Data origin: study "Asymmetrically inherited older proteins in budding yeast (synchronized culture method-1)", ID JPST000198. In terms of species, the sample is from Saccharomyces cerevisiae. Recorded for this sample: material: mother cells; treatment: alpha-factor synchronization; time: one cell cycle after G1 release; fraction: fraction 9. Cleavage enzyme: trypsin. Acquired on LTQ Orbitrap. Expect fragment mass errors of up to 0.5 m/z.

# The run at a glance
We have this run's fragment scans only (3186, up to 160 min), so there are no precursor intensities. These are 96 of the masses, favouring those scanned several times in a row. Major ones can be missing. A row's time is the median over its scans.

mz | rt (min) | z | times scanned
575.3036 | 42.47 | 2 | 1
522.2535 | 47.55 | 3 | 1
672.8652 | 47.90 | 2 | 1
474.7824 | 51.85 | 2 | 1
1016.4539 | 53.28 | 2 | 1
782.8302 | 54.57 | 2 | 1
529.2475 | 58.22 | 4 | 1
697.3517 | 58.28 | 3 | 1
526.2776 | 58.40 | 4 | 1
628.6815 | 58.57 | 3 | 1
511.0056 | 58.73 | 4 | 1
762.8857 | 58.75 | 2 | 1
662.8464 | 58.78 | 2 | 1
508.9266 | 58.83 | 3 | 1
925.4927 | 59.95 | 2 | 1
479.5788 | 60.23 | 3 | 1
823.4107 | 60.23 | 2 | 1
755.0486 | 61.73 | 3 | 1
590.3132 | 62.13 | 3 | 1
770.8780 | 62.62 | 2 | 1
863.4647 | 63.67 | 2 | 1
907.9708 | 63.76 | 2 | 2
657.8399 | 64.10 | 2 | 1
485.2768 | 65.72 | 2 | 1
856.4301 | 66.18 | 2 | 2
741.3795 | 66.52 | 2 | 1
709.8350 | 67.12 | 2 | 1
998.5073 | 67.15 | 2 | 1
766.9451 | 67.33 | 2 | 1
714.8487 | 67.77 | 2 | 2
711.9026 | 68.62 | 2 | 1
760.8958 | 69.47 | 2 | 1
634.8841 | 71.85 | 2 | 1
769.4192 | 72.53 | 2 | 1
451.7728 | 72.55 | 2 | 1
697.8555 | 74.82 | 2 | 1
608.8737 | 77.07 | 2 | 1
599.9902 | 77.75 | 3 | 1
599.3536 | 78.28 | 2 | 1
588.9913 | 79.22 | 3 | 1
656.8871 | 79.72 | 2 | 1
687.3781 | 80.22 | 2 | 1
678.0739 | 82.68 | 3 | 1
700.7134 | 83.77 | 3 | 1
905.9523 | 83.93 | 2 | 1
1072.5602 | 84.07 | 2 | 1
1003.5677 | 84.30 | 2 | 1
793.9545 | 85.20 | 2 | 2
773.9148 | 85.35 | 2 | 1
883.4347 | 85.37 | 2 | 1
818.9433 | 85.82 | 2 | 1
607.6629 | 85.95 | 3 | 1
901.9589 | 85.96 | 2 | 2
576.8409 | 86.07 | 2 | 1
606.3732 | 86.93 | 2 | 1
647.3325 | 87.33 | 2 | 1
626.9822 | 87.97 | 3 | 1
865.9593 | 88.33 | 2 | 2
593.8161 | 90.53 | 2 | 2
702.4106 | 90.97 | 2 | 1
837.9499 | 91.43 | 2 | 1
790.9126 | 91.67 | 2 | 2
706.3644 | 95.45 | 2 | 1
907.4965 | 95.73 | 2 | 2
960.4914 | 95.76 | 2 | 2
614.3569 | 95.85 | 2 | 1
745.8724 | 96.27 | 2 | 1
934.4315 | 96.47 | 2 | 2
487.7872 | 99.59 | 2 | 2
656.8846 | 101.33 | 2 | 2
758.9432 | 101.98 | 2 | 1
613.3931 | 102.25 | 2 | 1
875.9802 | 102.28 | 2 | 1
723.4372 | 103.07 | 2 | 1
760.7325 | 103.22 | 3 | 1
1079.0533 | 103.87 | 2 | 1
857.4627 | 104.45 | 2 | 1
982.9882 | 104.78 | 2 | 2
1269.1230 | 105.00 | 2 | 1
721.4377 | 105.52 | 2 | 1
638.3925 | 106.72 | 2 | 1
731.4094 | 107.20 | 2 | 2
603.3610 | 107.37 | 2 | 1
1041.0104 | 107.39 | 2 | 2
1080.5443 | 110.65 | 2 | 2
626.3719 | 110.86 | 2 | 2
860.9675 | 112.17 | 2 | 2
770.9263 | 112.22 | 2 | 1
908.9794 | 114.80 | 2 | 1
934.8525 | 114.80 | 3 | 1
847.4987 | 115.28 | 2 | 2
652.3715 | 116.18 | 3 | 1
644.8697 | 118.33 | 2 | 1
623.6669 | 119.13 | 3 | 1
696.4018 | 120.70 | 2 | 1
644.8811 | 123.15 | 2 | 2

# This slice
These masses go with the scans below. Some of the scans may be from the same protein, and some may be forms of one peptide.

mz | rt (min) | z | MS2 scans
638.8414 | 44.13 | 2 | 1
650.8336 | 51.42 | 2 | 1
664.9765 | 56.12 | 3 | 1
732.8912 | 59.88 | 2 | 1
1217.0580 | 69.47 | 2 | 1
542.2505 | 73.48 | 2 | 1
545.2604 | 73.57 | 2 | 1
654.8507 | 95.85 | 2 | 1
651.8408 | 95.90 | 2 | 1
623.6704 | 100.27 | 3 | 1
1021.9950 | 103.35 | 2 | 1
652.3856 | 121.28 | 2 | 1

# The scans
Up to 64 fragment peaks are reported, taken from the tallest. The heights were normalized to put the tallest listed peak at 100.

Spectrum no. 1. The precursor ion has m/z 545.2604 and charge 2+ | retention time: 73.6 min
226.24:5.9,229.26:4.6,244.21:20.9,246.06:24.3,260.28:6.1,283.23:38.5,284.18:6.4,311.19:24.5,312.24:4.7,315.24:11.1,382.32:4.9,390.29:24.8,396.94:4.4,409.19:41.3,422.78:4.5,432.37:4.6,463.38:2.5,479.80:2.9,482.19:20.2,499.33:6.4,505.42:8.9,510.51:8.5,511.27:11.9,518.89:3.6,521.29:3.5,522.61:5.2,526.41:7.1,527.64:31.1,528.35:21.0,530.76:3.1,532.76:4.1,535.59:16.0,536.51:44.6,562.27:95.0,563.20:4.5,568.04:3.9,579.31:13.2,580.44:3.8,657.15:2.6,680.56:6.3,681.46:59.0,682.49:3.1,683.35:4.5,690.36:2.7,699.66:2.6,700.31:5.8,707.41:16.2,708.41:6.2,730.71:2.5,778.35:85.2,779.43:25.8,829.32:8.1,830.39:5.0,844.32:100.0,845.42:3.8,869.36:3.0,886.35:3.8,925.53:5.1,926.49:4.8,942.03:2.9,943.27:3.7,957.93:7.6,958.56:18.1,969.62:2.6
Marked peaks:
511.27 → y4
681.46 → y6
844.32 → y7
958.56 → y8
246.06 → b2
409.19 → b3
579.31 → b5
562.27 → b5-NH3
536.51 → p-H2O^2
563.20 → b5-NH3 13C
580.44 → b5 13C
682.49 → y6 13C
845.42 → y7 13C
Peptide: MNYLGDWGK[+6.0201]
Match confidence: 0.95

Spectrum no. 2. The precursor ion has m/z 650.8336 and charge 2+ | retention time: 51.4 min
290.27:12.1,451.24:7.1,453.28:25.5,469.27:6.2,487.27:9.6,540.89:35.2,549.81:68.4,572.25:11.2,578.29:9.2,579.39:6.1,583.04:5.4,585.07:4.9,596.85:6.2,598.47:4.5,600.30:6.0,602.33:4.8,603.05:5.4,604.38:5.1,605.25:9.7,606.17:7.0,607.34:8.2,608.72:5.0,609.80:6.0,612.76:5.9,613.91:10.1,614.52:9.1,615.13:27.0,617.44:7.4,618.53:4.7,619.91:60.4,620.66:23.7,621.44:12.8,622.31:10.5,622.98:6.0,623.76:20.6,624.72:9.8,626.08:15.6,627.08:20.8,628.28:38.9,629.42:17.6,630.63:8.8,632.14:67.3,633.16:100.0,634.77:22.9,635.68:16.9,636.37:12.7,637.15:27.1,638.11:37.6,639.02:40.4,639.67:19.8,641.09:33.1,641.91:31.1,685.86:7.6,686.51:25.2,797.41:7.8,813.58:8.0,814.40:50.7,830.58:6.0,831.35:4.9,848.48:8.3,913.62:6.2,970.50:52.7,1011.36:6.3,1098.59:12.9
Marked peaks:
572.25 → y4
814.40 → y6
913.62 → y7
970.50 → y8
1098.59 → y9
549.81 → y9^2
600.30 → y10^2
487.27 → b5
797.41 → y6-NH3
469.27 → b5-H2O
Peptide: TTQGVQNLYDR[+6.0201]
Match confidence: 0.99

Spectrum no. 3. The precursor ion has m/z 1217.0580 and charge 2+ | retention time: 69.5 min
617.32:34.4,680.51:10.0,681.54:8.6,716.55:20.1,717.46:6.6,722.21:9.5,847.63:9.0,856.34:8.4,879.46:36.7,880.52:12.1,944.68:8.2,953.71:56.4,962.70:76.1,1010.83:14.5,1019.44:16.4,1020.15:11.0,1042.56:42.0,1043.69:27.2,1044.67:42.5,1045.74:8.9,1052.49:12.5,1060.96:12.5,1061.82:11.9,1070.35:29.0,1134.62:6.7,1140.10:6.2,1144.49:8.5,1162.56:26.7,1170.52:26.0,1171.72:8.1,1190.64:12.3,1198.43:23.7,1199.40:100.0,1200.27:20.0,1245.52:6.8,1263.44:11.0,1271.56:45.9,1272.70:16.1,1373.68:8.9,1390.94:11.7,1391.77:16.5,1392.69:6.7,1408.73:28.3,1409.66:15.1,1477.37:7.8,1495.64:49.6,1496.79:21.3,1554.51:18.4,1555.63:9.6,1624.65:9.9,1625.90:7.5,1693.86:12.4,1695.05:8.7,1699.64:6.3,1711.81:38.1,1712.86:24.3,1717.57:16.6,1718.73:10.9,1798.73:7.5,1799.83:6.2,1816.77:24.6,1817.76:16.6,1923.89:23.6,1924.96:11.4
Marked peaks:
617.32 → y6
879.46 → y8
1042.56 → y9
1170.52 → y10
1271.56 → y11
1408.73 → y12
1495.64 → y13
1624.65 → y14
1711.81 → y15
856.34 → y15^2
1923.89 → y17
962.70 → y17^2
1019.44 → y18^2
722.21 → b6
1162.56 → b10
1263.44 → b11
1554.51 → b13
1717.57 → b14
1816.77 → b15
1693.86 → y15-H2O
1144.49 → b10-H2O
1245.52 → b11-H2O
1699.64 → b14-H2O
1798.73 → b15-H2O
880.52 → y8 13C
1043.69 → y9 13C
1171.72 → y10 13C
1272.70 → y11 13C
1409.66 → y12 13C
1496.79 → y13 13C
1555.63 → b13 13C
1695.05 → y15-H2O 13C
1712.86 → y15 13C
1718.73 → b14 13C
1817.76 → b15 13C
1924.96 → y17 13C
Peptide: FFTNPDSESHTQYYVSNAGIR
Match confidence: 0.99

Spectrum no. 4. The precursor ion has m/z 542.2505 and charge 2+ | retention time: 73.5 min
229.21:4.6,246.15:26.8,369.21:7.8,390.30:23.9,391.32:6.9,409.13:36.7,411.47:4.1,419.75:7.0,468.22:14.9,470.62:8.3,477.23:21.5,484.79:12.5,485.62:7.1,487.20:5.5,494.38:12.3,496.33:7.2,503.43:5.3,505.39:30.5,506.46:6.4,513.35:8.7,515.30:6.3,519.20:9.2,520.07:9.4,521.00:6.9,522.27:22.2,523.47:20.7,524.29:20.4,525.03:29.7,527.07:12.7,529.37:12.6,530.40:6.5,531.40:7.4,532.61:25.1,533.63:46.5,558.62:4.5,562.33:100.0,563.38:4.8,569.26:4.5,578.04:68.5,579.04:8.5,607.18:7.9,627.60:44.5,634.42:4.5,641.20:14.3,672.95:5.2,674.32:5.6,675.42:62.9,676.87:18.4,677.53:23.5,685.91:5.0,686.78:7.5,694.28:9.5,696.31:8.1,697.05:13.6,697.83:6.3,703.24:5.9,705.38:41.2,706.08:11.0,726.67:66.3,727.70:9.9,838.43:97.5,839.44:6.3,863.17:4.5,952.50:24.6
Compared with scan 1, the neutral mass is about 6.02 Da lighter. The peaks in common include scan 1's b2 and b3. Shifted by that mass: that scan's y4 to 505.39, y6 to 675.42, y7 to 838.43, y8 to 952.50.
Marked peaks:
390.30 → y3
505.39 → y4
562.33 → y5
675.42 → y6
838.43 → y7
419.75 → y7^2
952.50 → y8
246.15 → b2
409.13 → b3
522.27 → b4
694.28 → b6
487.20 → y4-H2O
229.21 → b2-NH3
533.63 → p-H2O^2
506.46 → y4 13C
563.38 → y5 13C
839.44 → y7 13C
Peptide: MNYLGDWGK
Match confidence: 0.99

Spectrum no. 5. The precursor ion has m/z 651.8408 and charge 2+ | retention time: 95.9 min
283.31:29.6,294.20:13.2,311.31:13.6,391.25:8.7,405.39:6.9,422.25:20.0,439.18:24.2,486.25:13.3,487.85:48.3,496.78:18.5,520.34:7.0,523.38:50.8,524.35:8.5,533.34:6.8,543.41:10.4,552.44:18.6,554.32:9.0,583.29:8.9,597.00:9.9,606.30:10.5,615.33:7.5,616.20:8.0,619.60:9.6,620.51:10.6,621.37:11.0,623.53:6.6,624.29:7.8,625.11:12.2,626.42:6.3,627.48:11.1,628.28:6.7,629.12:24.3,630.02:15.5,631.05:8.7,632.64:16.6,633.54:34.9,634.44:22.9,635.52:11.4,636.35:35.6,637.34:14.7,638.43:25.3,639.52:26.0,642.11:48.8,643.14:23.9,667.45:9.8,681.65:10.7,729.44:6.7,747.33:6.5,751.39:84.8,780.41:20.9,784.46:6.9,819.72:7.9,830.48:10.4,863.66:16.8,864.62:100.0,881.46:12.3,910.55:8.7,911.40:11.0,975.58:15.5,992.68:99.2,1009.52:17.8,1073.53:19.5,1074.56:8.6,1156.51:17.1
Marked peaks:
294.20 → y2
422.25 → y3
523.38 → y4
636.35 → y5
751.39 → y6
864.62 → y7
992.68 → y8
496.78 → y8^2
439.18 → b3
552.44 → b4
667.45 → b5
780.41 → b6
881.46 → b7
1009.52 → b8
1156.51 → b9
487.85 → y8-H2O^2
637.34 → y5 13C
Peptide: YFQIDLTQFK
Match confidence: 0.99

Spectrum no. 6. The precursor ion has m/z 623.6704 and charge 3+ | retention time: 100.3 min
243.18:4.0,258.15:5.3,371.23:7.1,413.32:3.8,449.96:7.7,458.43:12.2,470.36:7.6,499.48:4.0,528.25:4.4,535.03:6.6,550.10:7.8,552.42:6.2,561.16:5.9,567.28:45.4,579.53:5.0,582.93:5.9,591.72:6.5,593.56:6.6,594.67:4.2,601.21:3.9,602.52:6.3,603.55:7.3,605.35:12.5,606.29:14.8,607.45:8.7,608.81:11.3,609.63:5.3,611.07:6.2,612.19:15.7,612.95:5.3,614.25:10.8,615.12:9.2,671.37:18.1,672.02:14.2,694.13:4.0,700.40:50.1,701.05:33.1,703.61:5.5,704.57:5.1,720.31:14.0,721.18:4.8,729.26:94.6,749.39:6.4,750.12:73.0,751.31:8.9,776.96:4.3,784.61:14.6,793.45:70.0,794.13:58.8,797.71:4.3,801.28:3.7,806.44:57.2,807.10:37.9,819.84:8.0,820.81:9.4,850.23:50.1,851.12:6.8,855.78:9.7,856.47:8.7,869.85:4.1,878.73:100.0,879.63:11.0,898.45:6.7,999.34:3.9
Marked peaks:
458.43 → y4
898.45 → y8
449.96 → y8^2
499.48 → y9^2
535.03 → y10^2
671.37 → y12^2
729.26 → y13^2
793.45 → y14^2
850.23 → y15^2
567.28 → y15^3
878.73 → y16^2
413.32 → b4
528.25 → b5
801.28 → b7
784.61 → y14-H2O^2
Peptide: LGLEDC[+57.0215]LAVFGHVPITK
Match confidence: 0.99

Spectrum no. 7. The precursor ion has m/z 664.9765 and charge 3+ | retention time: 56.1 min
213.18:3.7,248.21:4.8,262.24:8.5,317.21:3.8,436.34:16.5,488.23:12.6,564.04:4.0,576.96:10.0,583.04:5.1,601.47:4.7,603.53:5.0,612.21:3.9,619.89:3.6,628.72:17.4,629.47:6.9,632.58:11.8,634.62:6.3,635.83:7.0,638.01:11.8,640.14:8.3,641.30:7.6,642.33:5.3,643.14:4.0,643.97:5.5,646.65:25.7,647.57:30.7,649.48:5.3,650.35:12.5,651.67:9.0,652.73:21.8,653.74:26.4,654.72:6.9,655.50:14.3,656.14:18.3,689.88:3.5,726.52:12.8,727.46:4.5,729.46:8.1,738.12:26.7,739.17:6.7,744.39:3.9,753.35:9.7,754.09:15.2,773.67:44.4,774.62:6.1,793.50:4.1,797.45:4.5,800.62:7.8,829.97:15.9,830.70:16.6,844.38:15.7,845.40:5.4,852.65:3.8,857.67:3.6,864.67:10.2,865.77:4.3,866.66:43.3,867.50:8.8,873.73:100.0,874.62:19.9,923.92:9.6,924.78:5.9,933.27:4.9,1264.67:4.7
Marked peaks:
262.24 → y2
488.23 → y4
601.47 → y5
729.46 → y6
844.38 → y7
738.12 → y12^2
773.67 → y13^2
829.97 → y14^2
873.73 → y15^2
248.21 → b2
1264.67 → b11
753.35 → b13^2
866.66 → b15^2
923.92 → b16^2
317.21 → b3-H2O
744.39 → b13-H2O^2
632.58 → b11^2 or y10-NH3^2
845.40 → y7 13C
Peptide: SC[+57.0215]SIAGHC[+57.0215]YIDKIPEDK
Match confidence: 0.99

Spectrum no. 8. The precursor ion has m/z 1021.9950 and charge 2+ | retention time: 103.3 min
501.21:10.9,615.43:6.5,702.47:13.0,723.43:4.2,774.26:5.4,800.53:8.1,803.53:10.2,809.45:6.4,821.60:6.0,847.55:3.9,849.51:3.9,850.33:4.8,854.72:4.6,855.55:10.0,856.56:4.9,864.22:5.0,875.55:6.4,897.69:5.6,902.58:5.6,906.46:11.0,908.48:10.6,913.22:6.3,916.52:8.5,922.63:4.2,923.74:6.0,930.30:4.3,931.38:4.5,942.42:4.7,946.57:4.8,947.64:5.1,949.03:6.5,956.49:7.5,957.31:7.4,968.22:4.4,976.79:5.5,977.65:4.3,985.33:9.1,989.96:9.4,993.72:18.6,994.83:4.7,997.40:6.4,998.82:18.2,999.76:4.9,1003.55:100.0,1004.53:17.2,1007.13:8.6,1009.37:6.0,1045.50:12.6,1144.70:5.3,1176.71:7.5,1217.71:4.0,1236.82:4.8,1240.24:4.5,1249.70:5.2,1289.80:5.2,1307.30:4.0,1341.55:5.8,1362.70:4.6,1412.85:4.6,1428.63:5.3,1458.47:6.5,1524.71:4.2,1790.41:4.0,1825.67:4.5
Marked peaks:
501.21 → y5
615.43 → y6
702.47 → y7
803.53 → y8
916.52 → y9
1045.50 → y10
1176.71 → y11
1289.80 → y12
998.82 → b8
1341.55 → b11
1428.63 → b12
849.51 → b7-H2O
850.33 → b7-NH3
1524.71 → b13-H2O
999.76 → b8 13C
Peptide: NSYQNFLMEITSNPSVAK
Match confidence: 0.99

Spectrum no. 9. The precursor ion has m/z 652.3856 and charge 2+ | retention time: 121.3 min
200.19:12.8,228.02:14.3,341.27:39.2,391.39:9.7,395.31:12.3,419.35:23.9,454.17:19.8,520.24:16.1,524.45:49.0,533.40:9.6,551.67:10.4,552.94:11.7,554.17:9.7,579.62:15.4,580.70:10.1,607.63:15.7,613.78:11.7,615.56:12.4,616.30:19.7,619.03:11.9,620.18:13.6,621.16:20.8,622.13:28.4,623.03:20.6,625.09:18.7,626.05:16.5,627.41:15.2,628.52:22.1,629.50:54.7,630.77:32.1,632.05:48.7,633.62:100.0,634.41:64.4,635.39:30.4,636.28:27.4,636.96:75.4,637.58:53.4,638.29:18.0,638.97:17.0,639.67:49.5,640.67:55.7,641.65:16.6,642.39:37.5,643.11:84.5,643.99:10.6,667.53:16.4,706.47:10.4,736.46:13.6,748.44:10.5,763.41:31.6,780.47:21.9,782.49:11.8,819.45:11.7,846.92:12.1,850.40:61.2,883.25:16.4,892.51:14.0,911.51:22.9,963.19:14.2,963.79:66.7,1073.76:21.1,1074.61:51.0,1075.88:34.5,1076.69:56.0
Marked peaks:
395.31 → y3
524.45 → y4
637.58 → y5
736.46 → y6
850.40 → y7
963.79 → y8
1076.69 → y9
228.02 → b2
341.27 → b3
454.17 → b4
667.53 → b6
780.47 → b7
892.51 → b8-NH3
200.19 → a2
643.11 → p-H2O^2
Peptide: NLLLNVLETFK
Match confidence: 0.99

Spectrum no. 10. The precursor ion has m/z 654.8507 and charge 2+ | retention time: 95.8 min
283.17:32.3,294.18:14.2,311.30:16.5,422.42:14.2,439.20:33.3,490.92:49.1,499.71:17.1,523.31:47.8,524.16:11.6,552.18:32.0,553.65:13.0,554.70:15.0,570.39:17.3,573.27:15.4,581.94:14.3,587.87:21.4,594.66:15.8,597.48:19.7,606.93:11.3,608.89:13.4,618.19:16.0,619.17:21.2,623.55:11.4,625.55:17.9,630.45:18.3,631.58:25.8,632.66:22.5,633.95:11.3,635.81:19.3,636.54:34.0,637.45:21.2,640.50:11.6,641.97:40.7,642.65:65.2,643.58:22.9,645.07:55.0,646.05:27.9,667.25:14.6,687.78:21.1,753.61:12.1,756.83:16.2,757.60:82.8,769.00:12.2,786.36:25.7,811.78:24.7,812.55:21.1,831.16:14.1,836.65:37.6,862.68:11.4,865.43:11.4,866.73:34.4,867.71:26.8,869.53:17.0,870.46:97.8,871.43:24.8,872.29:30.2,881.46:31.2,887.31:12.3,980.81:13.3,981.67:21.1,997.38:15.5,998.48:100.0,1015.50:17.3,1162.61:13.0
Compared with scan 5, the neutral mass is about 6.02 Da heavier. Recurring here: scan 5's b3, b4, b5 and b7. Shifted by that mass: that scan's y5 to 642.65, y6 to 757.60, y7 to 870.46, y8 to 998.48.
Marked peaks:
642.65 → y5
757.60 → y6
870.46 → y7
998.48 → y8
573.27 → y9^2
311.30 → b2
439.20 → b3
552.18 → b4
667.25 → b5
881.46 → b7
283.17 → a2
643.58 → y5 13C
871.43 → y7 13C
Peptide: YFQIDLTQFK[+6.0201]
Match confidence: 0.99

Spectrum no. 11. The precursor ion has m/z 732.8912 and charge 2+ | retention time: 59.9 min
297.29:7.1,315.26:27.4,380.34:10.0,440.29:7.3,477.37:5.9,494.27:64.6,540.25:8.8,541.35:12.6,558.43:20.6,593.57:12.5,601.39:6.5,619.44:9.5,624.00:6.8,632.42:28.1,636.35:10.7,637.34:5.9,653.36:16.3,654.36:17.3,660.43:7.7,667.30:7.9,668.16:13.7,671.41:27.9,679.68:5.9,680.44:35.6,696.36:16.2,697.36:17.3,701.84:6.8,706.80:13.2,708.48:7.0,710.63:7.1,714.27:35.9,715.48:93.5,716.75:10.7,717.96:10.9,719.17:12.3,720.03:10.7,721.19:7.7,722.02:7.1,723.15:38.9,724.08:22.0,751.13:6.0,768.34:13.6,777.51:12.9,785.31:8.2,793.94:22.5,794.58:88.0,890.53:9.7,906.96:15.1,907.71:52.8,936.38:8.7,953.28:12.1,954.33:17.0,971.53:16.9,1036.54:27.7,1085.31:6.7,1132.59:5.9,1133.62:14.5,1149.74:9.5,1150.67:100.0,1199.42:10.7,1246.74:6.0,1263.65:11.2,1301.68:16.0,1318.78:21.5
Marked peaks:
380.34 → y3
494.27 → y4
593.57 → y5
680.44 → y6
794.58 → y7
907.71 → y8
1036.54 → y9
1150.67 → y10
1263.65 → y11
632.42 → y11^2
315.26 → b3
558.43 → b5
671.41 → b6
785.31 → b7
971.53 → b9
477.37 → y4-NH3
777.51 → y7-NH3
890.53 → y8-NH3
1132.59 → y10-H2O
1133.62 → y10-NH3
1246.74 → y11-NH3
297.29 → b3-H2O
540.25 → b5-H2O
541.35 → b5-NH3
653.36 → b6-H2O
654.36 → b6-NH3
768.34 → b7-NH3
Peptide: NSINEINSVNNLK[+6.0201]
Match confidence: 0.99

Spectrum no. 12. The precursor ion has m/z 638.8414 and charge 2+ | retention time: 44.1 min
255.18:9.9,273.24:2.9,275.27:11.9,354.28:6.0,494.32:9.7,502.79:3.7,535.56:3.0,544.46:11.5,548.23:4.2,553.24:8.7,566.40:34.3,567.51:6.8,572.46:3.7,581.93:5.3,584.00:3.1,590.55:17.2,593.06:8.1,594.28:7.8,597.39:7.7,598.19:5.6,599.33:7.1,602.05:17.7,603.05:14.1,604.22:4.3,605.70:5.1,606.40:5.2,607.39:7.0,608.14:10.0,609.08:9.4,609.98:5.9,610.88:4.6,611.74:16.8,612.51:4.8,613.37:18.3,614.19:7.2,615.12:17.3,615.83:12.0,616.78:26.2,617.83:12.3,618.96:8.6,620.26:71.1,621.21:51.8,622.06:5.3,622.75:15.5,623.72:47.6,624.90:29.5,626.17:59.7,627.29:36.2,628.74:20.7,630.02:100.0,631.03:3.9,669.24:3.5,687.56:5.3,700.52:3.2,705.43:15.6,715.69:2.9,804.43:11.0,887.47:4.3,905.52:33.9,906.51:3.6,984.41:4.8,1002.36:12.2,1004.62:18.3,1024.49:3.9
Marked peaks:
275.27 → y2
590.55 → y5
705.43 → y6
804.43 → y7
905.52 → y8
1004.62 → y9
502.79 → y9^2
581.93 → y11^2
273.24 → b3
887.47 → b9
255.18 → b3-H2O
354.28 → b4-H2O
984.41 → b10-H2O
544.46 → y10-H2O^2 or a6
630.02 → p-H2O^2
906.51 → y8 13C
Peptide: NGTVTVDLSDKK
Match confidence: 0.99

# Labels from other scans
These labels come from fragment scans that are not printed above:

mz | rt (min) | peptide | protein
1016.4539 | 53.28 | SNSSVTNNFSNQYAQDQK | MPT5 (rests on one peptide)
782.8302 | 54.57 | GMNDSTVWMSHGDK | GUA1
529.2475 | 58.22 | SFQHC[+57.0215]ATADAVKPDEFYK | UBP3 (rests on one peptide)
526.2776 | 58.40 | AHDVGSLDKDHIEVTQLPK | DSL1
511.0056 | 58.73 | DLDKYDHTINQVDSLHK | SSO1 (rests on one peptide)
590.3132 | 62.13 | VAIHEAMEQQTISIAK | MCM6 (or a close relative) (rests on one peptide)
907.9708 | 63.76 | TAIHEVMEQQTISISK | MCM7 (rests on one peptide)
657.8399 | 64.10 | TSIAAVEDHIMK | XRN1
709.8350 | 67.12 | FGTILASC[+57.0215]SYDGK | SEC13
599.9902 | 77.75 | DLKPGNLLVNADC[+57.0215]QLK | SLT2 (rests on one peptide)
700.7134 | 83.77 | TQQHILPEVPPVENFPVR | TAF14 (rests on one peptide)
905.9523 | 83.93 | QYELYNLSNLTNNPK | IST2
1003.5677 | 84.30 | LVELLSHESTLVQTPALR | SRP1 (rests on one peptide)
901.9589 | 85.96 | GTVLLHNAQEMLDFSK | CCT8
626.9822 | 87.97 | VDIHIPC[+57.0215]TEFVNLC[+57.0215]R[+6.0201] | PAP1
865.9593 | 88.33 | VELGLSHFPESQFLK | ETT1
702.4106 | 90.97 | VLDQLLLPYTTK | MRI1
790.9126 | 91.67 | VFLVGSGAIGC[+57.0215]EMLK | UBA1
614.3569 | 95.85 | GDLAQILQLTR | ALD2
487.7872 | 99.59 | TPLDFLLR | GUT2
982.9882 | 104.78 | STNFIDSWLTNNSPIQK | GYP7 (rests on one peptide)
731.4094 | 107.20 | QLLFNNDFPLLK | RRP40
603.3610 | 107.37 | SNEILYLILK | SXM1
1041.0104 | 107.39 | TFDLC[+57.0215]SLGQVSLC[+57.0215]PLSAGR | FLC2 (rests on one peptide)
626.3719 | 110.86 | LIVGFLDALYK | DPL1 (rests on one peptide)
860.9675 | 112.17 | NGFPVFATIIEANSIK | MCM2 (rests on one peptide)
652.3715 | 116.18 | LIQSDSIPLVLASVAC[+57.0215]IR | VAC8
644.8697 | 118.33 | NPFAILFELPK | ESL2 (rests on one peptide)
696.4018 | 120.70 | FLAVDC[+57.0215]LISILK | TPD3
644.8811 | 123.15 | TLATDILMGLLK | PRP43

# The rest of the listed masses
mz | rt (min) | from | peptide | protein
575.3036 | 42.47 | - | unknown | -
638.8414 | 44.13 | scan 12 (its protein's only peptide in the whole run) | NGTVTVDLSDKK | YMR315W (rests on one peptide)
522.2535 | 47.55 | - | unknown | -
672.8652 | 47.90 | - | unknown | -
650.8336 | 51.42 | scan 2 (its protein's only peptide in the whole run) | TTQGVQNLYDR[+6.0201] | MET13 (rests on one peptide)
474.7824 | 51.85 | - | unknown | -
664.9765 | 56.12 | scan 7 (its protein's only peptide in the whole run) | SC[+57.0215]SIAGHC[+57.0215]YIDKIPEDK | DRS2 (rests on one peptide)
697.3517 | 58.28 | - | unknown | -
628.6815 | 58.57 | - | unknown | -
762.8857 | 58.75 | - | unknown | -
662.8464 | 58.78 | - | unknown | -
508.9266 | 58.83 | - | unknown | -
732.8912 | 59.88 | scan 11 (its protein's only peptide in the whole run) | NSINEINSVNNLK[+6.0201] | SLM4 (rests on one peptide)
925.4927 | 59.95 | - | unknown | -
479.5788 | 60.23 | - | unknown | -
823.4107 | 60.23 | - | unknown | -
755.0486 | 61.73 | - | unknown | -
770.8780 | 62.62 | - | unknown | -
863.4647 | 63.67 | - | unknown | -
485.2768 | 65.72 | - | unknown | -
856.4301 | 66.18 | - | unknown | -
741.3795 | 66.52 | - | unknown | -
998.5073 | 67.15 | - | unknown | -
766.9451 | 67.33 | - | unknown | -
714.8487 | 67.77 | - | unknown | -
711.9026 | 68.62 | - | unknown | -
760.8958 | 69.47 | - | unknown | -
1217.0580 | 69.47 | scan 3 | FFTNPDSESHTQYYVSNAGIR | SST2
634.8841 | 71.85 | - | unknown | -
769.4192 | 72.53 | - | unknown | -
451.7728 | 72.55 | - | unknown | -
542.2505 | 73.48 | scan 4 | MNYLGDWGK | YDR341C
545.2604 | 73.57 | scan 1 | MNYLGDWGK[+6.0201] | YDR341C
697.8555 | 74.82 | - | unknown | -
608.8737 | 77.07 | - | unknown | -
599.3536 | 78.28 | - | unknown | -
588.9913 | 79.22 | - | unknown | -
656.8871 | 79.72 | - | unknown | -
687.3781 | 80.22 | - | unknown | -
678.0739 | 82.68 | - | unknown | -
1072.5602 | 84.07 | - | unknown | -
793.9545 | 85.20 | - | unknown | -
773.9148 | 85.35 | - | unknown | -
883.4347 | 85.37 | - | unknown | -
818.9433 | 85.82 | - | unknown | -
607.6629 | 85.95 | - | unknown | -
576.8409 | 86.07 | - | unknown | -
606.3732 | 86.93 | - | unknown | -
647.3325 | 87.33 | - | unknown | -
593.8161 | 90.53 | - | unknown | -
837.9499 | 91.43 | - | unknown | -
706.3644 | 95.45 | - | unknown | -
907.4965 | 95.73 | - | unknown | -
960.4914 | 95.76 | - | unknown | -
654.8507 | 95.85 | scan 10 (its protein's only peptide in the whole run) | YFQIDLTQFK[+6.0201] | YIP5 (rests on one peptide)
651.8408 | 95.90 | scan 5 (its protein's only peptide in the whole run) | YFQIDLTQFK | YIP5 (rests on one peptide)
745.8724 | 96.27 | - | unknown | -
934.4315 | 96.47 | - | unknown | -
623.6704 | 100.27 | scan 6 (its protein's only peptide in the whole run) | LGLEDC[+57.0215]LAVFGHVPITK | YDR476C (rests on one peptide)
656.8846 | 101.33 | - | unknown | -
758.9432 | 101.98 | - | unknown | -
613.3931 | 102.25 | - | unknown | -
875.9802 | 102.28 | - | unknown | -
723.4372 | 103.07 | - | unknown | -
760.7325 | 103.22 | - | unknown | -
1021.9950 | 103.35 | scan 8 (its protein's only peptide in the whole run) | NSYQNFLMEITSNPSVAK | PDR1 (rests on one peptide)
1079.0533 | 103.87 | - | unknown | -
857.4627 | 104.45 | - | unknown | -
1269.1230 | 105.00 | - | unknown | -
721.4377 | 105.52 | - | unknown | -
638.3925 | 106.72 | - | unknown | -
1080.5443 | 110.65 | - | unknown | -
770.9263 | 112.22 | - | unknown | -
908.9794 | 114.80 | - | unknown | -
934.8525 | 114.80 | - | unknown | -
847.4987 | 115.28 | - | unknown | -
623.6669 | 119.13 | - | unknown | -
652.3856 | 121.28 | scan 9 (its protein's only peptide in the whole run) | NLLLNVLETFK | SEN1 (rests on one peptide)